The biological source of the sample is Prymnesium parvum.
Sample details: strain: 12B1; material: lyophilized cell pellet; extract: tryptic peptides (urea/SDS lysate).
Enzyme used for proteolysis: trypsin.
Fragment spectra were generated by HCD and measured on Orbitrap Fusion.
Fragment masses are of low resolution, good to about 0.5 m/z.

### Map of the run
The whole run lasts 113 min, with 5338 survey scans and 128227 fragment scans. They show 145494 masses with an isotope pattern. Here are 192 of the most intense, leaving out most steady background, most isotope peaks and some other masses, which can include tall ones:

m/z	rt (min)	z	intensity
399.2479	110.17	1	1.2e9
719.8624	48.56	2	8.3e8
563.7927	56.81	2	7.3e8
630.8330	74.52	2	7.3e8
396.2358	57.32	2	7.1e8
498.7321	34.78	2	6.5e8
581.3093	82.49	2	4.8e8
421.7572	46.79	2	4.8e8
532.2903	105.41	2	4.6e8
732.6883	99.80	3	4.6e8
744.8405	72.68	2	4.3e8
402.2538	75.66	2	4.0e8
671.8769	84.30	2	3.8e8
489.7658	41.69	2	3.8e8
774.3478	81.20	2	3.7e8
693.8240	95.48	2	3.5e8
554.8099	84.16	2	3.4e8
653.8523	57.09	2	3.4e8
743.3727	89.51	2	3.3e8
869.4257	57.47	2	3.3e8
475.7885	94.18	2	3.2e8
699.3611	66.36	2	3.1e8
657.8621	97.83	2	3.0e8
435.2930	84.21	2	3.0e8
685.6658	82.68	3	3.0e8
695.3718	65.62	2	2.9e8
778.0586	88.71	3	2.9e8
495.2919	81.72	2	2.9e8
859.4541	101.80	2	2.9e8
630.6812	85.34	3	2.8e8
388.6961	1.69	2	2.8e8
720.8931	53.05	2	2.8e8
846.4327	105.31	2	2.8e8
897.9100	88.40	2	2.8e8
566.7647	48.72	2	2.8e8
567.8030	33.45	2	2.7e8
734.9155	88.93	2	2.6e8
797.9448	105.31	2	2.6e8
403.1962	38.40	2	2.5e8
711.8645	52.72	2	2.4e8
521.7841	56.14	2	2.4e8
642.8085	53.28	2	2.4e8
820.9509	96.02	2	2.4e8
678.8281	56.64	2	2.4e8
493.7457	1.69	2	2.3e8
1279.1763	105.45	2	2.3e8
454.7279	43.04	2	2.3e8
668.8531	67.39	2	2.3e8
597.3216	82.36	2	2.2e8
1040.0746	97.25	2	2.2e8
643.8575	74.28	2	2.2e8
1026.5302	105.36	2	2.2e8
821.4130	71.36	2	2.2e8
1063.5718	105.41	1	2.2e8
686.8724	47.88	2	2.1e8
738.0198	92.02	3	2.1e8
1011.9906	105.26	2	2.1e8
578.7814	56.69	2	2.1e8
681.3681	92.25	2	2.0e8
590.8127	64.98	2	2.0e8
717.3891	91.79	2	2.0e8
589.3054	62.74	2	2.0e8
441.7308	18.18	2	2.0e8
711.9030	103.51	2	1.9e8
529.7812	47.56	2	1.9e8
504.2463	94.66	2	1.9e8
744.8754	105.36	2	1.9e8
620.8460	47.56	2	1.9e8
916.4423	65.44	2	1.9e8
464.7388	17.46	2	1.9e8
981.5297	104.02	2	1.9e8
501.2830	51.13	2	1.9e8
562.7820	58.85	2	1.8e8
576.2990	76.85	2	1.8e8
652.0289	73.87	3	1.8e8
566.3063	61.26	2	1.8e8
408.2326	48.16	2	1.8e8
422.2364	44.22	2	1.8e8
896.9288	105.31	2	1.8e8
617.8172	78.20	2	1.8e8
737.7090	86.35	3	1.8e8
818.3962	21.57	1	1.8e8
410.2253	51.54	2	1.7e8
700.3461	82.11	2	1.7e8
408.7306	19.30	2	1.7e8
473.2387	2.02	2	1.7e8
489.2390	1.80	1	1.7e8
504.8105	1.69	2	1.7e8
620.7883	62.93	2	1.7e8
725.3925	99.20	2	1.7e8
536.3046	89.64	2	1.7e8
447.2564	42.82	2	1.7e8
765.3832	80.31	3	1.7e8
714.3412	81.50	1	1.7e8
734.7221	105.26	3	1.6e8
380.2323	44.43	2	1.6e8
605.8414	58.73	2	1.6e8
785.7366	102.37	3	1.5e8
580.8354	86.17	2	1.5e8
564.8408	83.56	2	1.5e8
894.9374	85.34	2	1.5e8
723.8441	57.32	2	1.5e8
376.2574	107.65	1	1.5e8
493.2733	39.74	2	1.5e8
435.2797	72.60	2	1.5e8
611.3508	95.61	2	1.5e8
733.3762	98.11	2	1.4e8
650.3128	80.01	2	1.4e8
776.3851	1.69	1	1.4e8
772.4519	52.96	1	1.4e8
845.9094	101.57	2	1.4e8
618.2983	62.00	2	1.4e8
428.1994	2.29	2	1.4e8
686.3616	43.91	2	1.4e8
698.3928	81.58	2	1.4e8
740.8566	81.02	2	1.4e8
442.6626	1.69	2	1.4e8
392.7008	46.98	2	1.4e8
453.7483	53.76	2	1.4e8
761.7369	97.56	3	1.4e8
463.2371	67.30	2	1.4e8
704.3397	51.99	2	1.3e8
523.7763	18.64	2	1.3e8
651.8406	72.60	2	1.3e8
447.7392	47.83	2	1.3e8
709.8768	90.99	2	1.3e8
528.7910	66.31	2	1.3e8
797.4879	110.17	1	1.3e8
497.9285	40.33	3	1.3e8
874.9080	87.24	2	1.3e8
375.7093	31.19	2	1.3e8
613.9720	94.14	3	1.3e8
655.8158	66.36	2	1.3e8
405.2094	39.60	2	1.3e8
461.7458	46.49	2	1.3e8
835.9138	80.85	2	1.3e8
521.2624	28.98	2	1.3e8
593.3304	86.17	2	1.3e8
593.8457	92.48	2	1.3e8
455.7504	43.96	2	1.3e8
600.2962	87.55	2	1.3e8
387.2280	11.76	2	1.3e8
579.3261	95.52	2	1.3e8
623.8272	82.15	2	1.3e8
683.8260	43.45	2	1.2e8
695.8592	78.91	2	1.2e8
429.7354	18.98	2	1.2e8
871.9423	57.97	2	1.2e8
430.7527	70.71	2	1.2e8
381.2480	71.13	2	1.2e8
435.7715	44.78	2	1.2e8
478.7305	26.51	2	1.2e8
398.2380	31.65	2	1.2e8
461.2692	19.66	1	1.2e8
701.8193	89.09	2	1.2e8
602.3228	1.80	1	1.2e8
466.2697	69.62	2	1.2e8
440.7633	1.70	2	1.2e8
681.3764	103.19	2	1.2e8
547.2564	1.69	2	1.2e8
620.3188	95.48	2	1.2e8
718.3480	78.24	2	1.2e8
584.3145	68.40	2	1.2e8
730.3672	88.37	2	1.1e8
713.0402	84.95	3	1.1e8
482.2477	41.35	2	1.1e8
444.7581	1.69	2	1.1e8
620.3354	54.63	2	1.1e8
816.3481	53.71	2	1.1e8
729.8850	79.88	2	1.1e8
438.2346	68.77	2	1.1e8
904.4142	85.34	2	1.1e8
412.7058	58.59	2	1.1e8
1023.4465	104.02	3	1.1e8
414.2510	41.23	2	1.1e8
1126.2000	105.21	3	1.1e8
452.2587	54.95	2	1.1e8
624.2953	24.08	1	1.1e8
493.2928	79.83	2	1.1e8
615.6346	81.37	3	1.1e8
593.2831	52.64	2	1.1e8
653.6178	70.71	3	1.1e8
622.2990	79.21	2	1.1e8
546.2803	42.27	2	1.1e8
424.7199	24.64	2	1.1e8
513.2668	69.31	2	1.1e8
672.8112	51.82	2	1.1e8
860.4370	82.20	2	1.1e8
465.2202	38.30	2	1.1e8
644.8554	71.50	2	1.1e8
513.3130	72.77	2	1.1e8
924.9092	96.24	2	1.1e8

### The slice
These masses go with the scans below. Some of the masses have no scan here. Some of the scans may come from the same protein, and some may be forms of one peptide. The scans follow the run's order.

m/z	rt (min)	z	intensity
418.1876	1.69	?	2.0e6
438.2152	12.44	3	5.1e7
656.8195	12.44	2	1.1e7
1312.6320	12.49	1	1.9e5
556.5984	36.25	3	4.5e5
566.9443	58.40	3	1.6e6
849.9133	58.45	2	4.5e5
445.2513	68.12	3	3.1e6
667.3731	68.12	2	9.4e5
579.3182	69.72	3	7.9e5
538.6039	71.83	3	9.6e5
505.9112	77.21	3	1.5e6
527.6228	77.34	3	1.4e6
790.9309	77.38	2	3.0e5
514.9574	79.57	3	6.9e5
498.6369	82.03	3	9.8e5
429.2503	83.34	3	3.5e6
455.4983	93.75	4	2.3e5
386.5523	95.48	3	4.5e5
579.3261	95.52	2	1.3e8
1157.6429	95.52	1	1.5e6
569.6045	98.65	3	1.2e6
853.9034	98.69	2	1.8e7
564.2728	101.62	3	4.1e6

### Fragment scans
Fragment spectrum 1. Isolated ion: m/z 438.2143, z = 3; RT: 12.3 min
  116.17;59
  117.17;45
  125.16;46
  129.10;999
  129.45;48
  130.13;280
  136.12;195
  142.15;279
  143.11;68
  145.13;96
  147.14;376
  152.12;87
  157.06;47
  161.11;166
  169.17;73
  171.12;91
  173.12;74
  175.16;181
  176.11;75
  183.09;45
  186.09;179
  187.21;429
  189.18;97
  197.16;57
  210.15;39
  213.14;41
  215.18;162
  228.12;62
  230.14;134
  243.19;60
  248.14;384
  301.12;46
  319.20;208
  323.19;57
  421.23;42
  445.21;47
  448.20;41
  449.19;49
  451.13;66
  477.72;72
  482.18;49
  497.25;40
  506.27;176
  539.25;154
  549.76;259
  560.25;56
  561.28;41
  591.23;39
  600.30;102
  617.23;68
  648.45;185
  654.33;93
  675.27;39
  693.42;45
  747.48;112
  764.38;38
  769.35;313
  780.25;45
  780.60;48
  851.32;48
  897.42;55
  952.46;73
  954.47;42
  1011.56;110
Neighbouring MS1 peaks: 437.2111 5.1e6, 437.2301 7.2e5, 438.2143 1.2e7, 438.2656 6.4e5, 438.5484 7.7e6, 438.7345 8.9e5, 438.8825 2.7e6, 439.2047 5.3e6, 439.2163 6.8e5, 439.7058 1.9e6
Best match: ITSGGKDDGYATK, probability 0.99
Protein: PS II complex 12 kDa extrinsic protein (AB1Y20_004426, A0AB34IW75)
Interpreted peaks: 147.14 = y1 | 248.14 = y2 | 319.20 = y3 | 482.18 = y4 | 539.25 = y5 | 654.33 = y6 | 769.35 = y7 | 897.42 = y8 | 449.19 = y8^2 | 954.47 = y9 | 477.72 = y9^2 | 1011.56 = y10 | 506.27 = y10^2 | 549.76 = y11^2 | 600.30 = y12^2 | 215.18 = b2 | 129.10 = y1-H2O | 230.14 = y2-H2O | 301.12 = y3-H2O | 197.16 = b2-H2O | 187.21 = a2 | 136.12 = Y immonium

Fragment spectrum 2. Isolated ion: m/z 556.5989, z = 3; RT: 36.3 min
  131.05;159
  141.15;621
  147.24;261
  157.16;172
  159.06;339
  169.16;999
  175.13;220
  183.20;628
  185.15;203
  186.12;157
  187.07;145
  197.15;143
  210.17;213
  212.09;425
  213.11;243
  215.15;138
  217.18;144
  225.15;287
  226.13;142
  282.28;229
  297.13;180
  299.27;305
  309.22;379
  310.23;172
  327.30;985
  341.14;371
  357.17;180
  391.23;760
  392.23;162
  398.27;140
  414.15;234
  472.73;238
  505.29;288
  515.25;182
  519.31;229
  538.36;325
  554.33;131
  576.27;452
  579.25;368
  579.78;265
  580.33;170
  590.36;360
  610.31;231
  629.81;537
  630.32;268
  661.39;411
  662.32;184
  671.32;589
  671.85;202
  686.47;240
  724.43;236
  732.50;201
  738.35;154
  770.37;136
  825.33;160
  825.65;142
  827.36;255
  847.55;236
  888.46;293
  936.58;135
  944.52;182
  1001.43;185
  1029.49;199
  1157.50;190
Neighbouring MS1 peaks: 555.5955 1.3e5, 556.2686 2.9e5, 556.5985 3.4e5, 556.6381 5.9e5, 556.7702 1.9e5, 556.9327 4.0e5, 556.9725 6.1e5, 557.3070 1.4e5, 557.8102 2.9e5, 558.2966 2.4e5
Best match: GAPALTGASDGGHAAC[Carbamidomethyl]VR, probability 0.99
Protein: Uncharacterized protein (AB1Y20_010926, A0AB34ISP5)
Interpreted peaks: 175.13 = y1 | 505.29 = y4 | 576.27 = y5 | 357.17 = y6^2 | 827.36 = y8 | 1029.49 = y10 | 515.25 = y10^2 | 1157.50 = y12 | 579.25 = y12^2 | 629.81 = y13^2 | 686.47 = y14^2 | 297.13 = b4 | 157.16 = y1-H2O | 738.35 = b17-H2O^2 | 770.37 = y7 or y16^2

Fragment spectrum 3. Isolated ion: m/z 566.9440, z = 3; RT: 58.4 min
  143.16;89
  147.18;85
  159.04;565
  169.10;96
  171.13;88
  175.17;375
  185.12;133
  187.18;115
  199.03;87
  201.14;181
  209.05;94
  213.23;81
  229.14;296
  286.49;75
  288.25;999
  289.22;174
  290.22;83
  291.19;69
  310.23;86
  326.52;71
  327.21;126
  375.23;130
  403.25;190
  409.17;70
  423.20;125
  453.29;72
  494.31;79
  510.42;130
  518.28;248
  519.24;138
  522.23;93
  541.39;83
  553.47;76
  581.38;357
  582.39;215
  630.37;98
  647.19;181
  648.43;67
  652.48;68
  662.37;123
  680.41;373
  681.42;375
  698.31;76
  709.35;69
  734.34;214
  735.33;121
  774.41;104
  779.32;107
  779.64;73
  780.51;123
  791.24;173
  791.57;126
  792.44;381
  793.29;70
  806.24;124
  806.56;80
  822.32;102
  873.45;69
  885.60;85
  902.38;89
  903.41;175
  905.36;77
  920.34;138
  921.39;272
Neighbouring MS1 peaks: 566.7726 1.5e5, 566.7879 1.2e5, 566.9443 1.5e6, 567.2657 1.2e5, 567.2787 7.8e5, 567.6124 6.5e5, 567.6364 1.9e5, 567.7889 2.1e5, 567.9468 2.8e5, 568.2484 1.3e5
Best match: SALTHAVVEGSEDDIR, probability 0.99
Protein: Tim44-like domain-containing protein (AB1Y20_004912, A0AB34IYE8)
Interpreted peaks: 175.17 = y1 | 288.25 = y2 | 403.25 = y3 | 518.28 = y4 | 647.19 = y5 | 734.34 = y6 | 791.24 = y7 | 920.34 = y8 | 806.56 = y15^2 | 159.04 = b2 | 581.38 = b6 | 680.41 = b7 | 779.32 = b8 | 630.37 = y5-NH3 | 774.41 = y7-NH3 | 662.37 = b7-H2O | 652.48 = a7 | 510.42 = y9^2 or b5 | 735.33 = y6 iso1

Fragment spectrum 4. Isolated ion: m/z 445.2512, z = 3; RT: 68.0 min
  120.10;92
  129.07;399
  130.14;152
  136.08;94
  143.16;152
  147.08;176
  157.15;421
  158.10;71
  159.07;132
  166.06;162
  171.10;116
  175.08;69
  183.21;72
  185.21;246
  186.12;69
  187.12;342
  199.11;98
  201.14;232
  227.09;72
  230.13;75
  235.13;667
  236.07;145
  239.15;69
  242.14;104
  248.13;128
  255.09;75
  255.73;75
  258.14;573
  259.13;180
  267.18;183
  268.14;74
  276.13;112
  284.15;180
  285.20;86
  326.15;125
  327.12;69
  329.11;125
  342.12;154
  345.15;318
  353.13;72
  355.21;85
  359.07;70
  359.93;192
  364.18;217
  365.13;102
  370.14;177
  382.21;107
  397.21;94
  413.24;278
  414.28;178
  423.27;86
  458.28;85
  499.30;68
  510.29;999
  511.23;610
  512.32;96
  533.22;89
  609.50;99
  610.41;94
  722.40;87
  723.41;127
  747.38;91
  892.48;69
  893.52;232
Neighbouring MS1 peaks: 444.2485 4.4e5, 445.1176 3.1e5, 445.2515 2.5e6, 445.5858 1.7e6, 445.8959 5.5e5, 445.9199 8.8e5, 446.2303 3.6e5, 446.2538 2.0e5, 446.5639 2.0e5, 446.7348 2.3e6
Best match: AGEAIGLLVPHEK, probability 0.99
Protein: O-methyltransferase C-terminal domain-containing protein (AB1Y20_009594, A0AB34K5E3)
Interpreted peaks: 147.08 = y1 | 276.13 = y2 | 413.24 = y3 | 510.29 = y4 | 255.73 = y4^2 | 609.50 = y5 | 722.40 = y6 | 892.48 = y8 | 129.07 = b2 | 258.14 = b3 | 329.11 = b4 | 499.30 = b6 | 230.13 = a3

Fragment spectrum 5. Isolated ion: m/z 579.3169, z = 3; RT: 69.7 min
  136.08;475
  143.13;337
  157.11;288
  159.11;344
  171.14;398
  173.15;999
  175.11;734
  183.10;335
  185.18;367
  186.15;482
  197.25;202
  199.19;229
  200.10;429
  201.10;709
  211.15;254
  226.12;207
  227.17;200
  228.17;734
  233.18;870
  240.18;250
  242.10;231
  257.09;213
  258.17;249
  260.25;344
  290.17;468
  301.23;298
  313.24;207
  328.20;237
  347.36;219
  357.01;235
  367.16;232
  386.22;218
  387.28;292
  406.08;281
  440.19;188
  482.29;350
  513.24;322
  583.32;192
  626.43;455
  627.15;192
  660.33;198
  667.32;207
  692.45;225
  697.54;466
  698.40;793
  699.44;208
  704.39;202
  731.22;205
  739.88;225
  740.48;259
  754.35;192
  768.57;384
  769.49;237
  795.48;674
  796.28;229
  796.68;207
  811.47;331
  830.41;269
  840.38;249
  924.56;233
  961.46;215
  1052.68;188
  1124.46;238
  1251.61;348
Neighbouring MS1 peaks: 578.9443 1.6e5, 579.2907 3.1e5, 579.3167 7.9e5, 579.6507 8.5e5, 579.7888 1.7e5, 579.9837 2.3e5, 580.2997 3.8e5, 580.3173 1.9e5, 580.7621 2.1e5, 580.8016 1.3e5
Best match: VTGAGVAQQIAAHNASKL, probability 0.99
Protein: NAD(P)-binding domain-containing protein (AB1Y20_003706, A0AB34J5E6)
Interpreted peaks: 260.25 = y2 | 347.36 = y3 | 740.48 = y7 | 811.47 = y8 | 924.56 = y9 | 1052.68 = y10 | 1251.61 = y12 | 626.43 = y12^2 | 704.39 = y14^2 | 739.88 = y15^2 | 768.57 = y16^2 | 201.10 = b2 | 258.17 = b3 | 386.22 = b5 | 660.33 = b14^2 | 242.10 = y2-H2O | 183.10 = b2-H2O | 240.18 = b3-H2O | 173.15 = a2 | 301.23 = a4

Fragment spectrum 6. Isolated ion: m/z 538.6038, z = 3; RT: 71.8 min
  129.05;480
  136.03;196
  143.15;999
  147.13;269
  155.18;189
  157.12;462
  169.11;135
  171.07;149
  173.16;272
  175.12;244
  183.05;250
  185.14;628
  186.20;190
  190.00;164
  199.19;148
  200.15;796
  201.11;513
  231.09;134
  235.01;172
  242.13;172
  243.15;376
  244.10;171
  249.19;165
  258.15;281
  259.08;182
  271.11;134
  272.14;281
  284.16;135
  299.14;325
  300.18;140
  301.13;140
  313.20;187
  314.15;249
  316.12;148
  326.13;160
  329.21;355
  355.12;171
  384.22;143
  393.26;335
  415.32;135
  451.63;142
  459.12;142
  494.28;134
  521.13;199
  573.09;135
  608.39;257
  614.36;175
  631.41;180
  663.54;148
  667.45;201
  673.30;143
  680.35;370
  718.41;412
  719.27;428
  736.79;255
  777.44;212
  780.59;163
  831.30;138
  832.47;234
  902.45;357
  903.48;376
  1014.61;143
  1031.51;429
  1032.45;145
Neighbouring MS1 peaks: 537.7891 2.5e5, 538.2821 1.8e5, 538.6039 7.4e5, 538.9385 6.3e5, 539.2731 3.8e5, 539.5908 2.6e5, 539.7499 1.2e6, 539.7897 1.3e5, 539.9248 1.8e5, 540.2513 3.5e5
Best match: AAGAEALQALSHTSMR, probability 0.99
Protein: Selenide, water dikinase (AB1Y20_008423, A0AB34IT71)
Interpreted peaks: 175.12 = y1 | 393.26 = y3 | 494.28 = y4 | 631.41 = y5 | 718.41 = y6 | 902.45 = y8 | 451.63 = y8^2 | 143.15 = b2 | 200.15 = b3 | 271.11 = b4 | 157.12 = y1-H2O | 614.36 = y5-NH3 | 663.54 = y12-H2O^2 | 243.15 = a4

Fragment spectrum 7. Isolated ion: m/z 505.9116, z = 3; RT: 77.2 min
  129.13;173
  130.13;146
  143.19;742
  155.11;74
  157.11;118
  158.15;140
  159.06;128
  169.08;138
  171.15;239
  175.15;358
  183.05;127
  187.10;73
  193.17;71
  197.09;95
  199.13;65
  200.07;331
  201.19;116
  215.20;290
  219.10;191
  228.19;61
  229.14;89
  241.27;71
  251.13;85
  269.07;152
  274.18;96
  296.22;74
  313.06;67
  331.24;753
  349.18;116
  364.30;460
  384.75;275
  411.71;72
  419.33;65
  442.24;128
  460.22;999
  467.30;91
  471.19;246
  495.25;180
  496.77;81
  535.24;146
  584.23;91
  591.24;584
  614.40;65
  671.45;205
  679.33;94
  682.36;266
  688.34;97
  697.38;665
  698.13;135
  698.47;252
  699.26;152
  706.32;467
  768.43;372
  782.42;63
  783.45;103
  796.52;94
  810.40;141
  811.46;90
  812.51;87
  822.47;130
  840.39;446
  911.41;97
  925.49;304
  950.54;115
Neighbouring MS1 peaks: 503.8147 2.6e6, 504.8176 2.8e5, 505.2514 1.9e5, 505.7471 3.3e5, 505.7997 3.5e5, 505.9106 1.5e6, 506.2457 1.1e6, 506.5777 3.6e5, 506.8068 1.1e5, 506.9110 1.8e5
Best match: ILHMSDIDMEGVR, probability 0.99
Protein: Tim44-like domain-containing protein (AB1Y20_004912, A0AB34IYE8)
Interpreted peaks: 175.15 = y1 | 274.18 = y2 | 331.24 = y3 | 460.22 = y4 | 591.24 = y5 | 296.22 = y5^2 | 706.32 = y6 | 364.30 = b3 | 495.25 = b4 | 697.38 = b6 | 349.18 = b6^2 | 810.40 = b7 | 925.49 = b8 | 671.45 = b12^2 | 157.11 = y1-H2O | 158.15 = y1-NH3 | 442.24 = y4-H2O | 688.34 = y6-H2O | 679.33 = b6-H2O | 199.13 = a2 | 467.30 = a4 | 782.42 = a7 | 811.46 = b7 iso1

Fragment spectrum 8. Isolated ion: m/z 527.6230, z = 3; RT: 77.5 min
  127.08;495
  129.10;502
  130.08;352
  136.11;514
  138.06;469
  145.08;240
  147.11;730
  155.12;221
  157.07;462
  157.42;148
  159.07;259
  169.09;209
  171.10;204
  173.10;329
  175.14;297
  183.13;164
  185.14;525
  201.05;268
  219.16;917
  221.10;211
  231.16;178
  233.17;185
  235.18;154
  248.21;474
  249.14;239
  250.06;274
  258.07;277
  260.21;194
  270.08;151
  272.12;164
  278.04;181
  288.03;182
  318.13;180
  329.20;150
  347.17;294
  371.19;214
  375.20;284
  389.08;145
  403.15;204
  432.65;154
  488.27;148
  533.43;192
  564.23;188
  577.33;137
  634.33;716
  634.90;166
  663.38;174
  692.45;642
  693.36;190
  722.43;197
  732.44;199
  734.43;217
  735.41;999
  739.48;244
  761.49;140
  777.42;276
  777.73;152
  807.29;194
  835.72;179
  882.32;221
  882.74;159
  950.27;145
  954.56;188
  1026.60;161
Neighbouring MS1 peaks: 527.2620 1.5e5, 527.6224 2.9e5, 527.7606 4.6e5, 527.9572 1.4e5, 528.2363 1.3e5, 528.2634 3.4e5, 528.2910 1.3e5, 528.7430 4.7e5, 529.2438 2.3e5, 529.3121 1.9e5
Best match: LAQELHQLATSIEK, probability 0.99
Protein: RCC1-like domain-containing protein (AB1Y20_016572, A0AB34IDR3)
Interpreted peaks: 147.11 = y1 | 389.08 = y3 | 577.33 = y5 | 761.49 = y7 | 1026.60 = y9 | 634.90 = y11^2 | 734.43 = y13^2 | 185.14 = b2 | 692.45 = b6 | 129.10 = y1-H2O | 258.07 = y2-H2O | 371.19 = y3-H2O | 157.07 = a2 | 693.36 = b6 iso1

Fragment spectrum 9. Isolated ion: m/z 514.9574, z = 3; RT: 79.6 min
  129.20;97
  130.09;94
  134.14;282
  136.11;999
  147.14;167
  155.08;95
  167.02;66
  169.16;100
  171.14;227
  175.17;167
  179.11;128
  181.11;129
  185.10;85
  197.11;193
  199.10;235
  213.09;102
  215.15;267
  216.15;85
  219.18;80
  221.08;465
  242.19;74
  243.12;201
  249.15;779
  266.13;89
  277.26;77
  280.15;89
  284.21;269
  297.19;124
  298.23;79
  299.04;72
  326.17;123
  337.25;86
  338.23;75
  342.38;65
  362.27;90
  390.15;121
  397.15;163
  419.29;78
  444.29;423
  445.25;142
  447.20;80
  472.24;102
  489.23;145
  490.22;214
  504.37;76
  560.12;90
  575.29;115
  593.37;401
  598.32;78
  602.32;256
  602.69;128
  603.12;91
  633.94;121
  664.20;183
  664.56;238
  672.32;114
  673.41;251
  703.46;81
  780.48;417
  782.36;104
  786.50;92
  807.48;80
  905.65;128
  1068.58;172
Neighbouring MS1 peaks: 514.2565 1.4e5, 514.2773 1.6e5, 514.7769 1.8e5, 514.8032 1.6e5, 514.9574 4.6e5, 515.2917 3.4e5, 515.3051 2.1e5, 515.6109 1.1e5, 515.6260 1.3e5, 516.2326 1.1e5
Best match: LYPTYGAIAPVLHK, probability 0.99
Protein: Pyrrolo-quinoline quinone repeat domain-containing protein (AB1Y20_017575, A0AB34JKX9)
Interpreted peaks: 147.14 = y1 | 284.21 = y2 | 397.15 = y3 | 199.10 = y3^2 | 593.37 = y5 | 297.19 = y5^2 | 905.65 = y9 | 1068.58 = y10 | 633.94 = y12^2 | 277.26 = b2 | 266.13 = y2-H2O | 249.15 = a2 | 447.20 = a4 | 136.11 = Y immonium

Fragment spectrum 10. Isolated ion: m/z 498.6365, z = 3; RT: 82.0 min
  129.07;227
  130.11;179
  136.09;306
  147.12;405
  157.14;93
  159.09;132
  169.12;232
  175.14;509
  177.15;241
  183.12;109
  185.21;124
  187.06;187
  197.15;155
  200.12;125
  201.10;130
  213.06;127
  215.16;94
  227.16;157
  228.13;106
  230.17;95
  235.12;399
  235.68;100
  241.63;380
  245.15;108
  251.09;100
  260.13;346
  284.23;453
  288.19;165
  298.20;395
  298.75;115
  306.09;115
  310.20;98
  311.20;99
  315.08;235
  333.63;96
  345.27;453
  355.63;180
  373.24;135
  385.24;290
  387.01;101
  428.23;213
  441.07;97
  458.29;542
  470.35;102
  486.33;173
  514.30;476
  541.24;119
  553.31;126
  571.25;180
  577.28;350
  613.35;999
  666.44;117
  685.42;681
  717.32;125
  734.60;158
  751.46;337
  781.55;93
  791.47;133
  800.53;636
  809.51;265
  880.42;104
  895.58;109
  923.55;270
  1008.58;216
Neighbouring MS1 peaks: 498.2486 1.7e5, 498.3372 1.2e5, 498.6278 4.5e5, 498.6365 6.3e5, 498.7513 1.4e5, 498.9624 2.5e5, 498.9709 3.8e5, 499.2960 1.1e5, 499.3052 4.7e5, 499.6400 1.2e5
Best match: IDRLPVGEQLILK, probability 0.99
Protein: Guanylate cyclase domain-containing protein (AB1Y20_020394, A0AB34JTH9)
Interpreted peaks: 147.12 = y1 | 260.13 = y2 | 373.24 = y3 | 486.33 = y4 | 800.53 = y7 | 385.24 = b3 | 298.20 = b5^2 | 751.46 = b7 | 880.42 = b8 | 1008.58 = b9 | 129.07 = y1-H2O | 201.10 = a2 | 470.35 = a4

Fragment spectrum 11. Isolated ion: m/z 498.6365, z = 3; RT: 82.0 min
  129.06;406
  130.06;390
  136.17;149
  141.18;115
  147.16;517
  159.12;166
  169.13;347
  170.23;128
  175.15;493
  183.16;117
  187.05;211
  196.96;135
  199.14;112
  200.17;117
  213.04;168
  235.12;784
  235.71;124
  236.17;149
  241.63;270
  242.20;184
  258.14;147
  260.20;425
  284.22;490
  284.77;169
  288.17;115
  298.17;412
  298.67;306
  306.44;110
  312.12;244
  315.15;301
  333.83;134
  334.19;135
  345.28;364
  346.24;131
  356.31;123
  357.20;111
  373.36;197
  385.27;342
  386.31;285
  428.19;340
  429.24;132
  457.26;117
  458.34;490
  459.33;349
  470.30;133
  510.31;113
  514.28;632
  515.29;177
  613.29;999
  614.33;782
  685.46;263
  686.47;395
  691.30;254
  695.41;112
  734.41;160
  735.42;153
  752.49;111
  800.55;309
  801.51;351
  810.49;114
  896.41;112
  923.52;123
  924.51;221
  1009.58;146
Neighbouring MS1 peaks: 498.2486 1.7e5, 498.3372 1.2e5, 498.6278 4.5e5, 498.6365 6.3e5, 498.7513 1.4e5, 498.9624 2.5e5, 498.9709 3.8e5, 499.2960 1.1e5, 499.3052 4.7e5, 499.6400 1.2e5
The same precursor as scan 10 and at about the same time. The peaks in common include scan 10's b3, b5^2, y1, y2, y3 and y7.
Best match: IDRLPVGEQLILK, probability 0.99
Protein: Guanylate cyclase domain-containing protein (AB1Y20_020394, A0AB34JTH9)
Interpreted peaks: 147.16 = y1 | 260.20 = y2 | 373.36 = y3 | 800.55 = y7 | 691.30 = y12^2 | 385.27 = b3 | 298.17 = b5^2 | 129.06 = y1-H2O | 242.20 = y2-H2O | 356.31 = y3-NH3

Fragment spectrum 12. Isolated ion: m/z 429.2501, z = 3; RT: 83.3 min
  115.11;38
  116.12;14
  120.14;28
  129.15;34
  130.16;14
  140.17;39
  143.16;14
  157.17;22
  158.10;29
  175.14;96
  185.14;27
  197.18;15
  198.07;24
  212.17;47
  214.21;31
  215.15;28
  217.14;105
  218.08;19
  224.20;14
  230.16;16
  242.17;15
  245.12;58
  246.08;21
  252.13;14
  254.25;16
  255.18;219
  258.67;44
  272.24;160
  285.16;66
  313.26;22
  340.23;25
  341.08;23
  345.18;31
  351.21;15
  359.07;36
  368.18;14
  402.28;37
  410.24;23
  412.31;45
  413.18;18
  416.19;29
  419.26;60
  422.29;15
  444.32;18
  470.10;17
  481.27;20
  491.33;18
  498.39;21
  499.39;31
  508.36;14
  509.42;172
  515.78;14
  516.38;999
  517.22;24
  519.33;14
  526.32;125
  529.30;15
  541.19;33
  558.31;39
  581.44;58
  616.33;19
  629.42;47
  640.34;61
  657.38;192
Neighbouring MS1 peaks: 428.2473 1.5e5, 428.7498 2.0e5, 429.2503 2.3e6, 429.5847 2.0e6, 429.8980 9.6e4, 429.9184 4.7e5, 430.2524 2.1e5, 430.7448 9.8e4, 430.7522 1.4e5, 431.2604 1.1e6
Best match: KLAVNMIPFPR, probability 0.99
Protein: Tubulin beta chain (AB1Y20_011413, A0AB34ILT0)
Interpreted peaks: 175.14 = y1 | 272.24 = y2 | 419.26 = y3 | 516.38 = y4 | 629.42 = y5 | 313.26 = b3 | 412.31 = b4 | 526.32 = b5 | 657.38 = b6 | 158.10 = y1-NH3 | 402.28 = y3-NH3 | 509.42 = b5-NH3 | 214.21 = a2 | 120.14 = F immonium | 517.22 = y4 iso1

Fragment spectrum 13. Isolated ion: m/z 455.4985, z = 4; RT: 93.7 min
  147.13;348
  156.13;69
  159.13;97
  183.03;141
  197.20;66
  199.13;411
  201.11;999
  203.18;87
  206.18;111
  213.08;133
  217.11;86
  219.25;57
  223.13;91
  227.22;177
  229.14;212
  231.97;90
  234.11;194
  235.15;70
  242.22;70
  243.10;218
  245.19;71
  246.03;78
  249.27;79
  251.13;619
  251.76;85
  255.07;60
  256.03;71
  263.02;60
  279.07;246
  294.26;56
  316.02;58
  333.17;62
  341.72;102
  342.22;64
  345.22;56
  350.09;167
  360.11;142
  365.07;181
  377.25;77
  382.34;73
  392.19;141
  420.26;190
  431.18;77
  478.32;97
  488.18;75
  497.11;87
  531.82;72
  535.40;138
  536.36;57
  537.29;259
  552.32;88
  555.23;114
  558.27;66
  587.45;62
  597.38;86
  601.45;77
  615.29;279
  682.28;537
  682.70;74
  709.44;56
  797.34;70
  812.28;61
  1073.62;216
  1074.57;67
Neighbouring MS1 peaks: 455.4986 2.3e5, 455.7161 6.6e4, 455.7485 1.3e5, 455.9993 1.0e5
Best match: LLDYIKPDFVHIMSK, probability 0.99
Protein: ABC transporter domain-containing protein (AB1Y20_015741, A0AB34K1U0)
Interpreted peaks: 147.13 = y1 | 234.11 = y2 | 365.07 = y3 | 183.03 = y3^2 | 478.32 = y4 | 615.29 = y5 | 431.18 = y7^2 | 1073.62 = y9 | 537.29 = y9^2 | 601.45 = y10^2 | 227.22 = b2 | 342.22 = b3 | 217.11 = y2-NH3 | 597.38 = y5-H2O | 199.13 = a2 | 1074.57 = y9 iso1

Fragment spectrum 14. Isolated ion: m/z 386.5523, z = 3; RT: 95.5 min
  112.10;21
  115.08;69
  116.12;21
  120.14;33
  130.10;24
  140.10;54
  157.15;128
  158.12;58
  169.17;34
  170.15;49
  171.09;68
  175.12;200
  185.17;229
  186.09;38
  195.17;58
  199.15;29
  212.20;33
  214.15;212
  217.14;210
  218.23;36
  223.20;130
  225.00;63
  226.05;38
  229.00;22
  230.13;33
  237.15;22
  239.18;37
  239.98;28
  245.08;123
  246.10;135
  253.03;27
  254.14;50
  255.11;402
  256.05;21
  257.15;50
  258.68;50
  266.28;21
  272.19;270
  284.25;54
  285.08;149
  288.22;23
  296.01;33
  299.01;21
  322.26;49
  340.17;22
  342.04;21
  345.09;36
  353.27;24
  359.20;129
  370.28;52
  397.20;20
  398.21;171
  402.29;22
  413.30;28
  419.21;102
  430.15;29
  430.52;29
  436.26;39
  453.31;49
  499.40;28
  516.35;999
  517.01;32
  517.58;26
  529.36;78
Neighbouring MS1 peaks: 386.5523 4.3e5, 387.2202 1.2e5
Compared with scan 12, this peptide measures about 128.09 Da lighter. The peaks in common include scan 12's y1, y2, y3 and y4. Moved by the same mass: scan 12's b3 to 185.17 (b2 here), b4 to 284.25 (b3 here), b5 to 398.21 (b4 here), b6 to 529.36 (b5 here).
Best match: LAVNMIPFPR, probability 0.99
Protein: Tubulin beta chain (AB1Y20_011413, A0AB34ILT0)
Interpreted peaks: 175.12 = y1 | 272.19 = y2 | 419.21 = y3 | 516.35 = y4 | 185.17 = b2 | 284.25 = b3 | 398.21 = b4 | 529.36 = b5 | 255.11 = y2-NH3 | 157.15 = a2 or y1-H2O | 120.14 = F immonium

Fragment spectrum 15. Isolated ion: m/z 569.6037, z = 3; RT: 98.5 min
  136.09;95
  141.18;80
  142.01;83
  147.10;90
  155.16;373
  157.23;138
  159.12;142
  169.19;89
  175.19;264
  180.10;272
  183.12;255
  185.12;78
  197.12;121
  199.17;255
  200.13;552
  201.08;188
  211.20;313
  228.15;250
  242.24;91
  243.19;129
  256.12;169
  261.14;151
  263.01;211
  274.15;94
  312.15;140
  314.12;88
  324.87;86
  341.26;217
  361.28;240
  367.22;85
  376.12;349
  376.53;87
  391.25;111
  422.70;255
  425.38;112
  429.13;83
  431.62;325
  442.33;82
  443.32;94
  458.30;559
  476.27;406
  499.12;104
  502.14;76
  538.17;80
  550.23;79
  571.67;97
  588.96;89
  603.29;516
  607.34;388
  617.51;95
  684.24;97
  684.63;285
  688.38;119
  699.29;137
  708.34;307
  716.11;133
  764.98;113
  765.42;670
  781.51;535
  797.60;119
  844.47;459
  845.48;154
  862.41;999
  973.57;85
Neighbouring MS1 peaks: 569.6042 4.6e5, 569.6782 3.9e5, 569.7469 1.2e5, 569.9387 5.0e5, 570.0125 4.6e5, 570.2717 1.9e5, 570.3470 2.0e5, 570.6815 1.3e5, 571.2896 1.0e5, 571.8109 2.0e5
Best match: NILM[Oxidation]DLEPGTMDSVR, probability 0.99
Protein: Tubulin beta chain (AB1Y20_011413, A0AB34ILT0)
Interpreted peaks: 175.19 = y1 | 274.15 = y2 | 361.28 = y3 | 476.27 = y4 | 607.34 = y5 | 708.34 = y6 | 765.42 = y7 | 862.41 = y8 | 431.62 = y8^2 | 228.15 = b2 | 341.26 = b3 | 603.29 = b5 | 458.30 = y4-H2O | 200.13 = a2 | 688.38 = a6

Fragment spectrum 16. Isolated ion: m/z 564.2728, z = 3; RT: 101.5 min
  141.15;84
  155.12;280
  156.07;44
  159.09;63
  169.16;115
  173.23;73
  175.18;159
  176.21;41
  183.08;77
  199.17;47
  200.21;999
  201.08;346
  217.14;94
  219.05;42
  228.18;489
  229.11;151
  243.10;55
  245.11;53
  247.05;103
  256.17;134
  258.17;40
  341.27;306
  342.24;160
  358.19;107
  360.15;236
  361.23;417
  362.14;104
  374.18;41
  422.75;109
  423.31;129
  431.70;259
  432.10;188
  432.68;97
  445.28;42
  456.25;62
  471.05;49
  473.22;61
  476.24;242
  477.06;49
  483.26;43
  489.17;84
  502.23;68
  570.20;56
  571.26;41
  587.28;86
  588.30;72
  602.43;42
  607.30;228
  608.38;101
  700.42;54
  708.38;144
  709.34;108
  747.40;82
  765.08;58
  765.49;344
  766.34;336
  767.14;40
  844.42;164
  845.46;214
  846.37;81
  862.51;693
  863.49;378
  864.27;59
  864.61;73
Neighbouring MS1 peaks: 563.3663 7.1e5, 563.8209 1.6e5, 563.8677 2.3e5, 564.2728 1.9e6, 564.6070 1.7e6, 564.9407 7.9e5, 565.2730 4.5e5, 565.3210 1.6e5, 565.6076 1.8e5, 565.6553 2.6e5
Against scan 15, this peptide measures about 15.99 Da lighter. Recurring here: scan 15's y1, y3, y4, y5, y6, y7, y8 and y8^2. Moved by the same mass: scan 15's b5 to 587.28.
Best match: NILMDLEPGTMDSVR, probability 0.99
Protein: Tubulin beta chain (AB1Y20_011413, A0AB34ILT0)
Interpreted peaks: 175.18 = y1 | 361.23 = y3 | 476.24 = y4 | 607.30 = y5 | 708.38 = y6 | 765.49 = y7 | 862.51 = y8 | 431.70 = y8^2 | 228.18 = b2 | 341.27 = b3 | 587.28 = b5 | 700.42 = b6 | 747.40 = y7-H2O | 374.18 = y7-H2O^2 | 844.42 = y8-H2O | 845.46 = y8-NH3 | 422.75 = y8-H2O^2 | 483.26 = b9-H2O^2 | 200.21 = a2 | 362.14 = y3 iso1 | 477.06 = y4 iso1 | 846.37 = y8-NH3 iso1 | 863.49 = y8 iso1

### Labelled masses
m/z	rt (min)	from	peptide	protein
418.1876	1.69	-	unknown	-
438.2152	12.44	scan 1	ITSGGKDDGYATK	PS II complex 12 kDa extrinsic protein (A0AB34IW75)
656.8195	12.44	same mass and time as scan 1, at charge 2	ITSGGKDDGYATK	PS II complex 12 kDa extrinsic protein (A0AB34IW75)
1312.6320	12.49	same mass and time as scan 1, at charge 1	ITSGGKDDGYATK	PS II complex 12 kDa extrinsic protein (A0AB34IW75)
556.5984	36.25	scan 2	GAPALTGASDGGHAAC[Carbamidomethyl]VR	Uncharacterized protein (A0AB34ISP5)
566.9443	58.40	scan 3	SALTHAVVEGSEDDIR	Tim44-like domain-containing protein (A0AB34IYE8)
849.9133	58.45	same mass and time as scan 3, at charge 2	SALTHAVVEGSEDDIR	Tim44-like domain-containing protein (A0AB34IYE8)
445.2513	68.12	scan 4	AGEAIGLLVPHEK	O-methyltransferase C-terminal domain-containing protein (A0AB34K5E3)
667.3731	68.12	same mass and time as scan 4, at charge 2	AGEAIGLLVPHEK	O-methyltransferase C-terminal domain-containing protein (A0AB34K5E3)
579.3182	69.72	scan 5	VTGAGVAQQIAAHNASKL	NAD(P)-binding domain-containing protein (A0AB34J5E6)
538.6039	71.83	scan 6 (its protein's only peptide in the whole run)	AAGAEALQALSHTSMR	Selenide, water dikinase (A0AB34IT71) (rests on one peptide)
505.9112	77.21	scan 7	ILHMSDIDMEGVR	Tim44-like domain-containing protein (A0AB34IYE8)
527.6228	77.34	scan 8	LAQELHQLATSIEK	RCC1-like domain-containing protein (A0AB34IDR3)
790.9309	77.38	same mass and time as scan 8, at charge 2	LAQELHQLATSIEK	RCC1-like domain-containing protein (A0AB34IDR3)
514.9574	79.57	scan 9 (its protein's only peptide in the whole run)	LYPTYGAIAPVLHK	Pyrrolo-quinoline quinone repeat domain-containing protein (A0AB34JKX9) (rests on one peptide)
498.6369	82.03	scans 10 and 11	IDRLPVGEQLILK	Guanylate cyclase domain-containing protein (A0AB34JTH9)
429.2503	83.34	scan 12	KLAVNMIPFPR	Tubulin beta chain (A0AB34ILT0)
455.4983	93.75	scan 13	LLDYIKPDFVHIMSK	ABC transporter domain-containing protein (A0AB34K1U0)
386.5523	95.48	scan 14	LAVNMIPFPR	Tubulin beta chain (A0AB34ILT0)
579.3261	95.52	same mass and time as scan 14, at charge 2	LAVNMIPFPR	Tubulin beta chain (A0AB34ILT0)
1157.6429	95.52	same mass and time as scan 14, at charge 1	LAVNMIPFPR	Tubulin beta chain (A0AB34ILT0)
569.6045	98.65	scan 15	NILM[Oxidation]DLEPGTMDSVR	Tubulin beta chain (A0AB34ILT0)
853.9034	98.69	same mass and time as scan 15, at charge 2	NILM[Oxidation]DLEPGTMDSVR	Tubulin beta chain (A0AB34ILT0)
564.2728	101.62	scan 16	NILMDLEPGTMDSVR	Tubulin beta chain (A0AB34ILT0)

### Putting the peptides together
- Scans 3 and 7: 2 peptides of Tim44-like domain-containing protein (AB1Y20_004912, A0AB34IYE8). These scans cover residues 281-293 and 315-330 of its 364 residues.
- Scans 12, 14, 15 and 16: 3 peptides of Tubulin beta chain (AB1Y20_011413, A0AB34ILT0). These scans cover residues 63-77 and 252-262 of its 444 residues.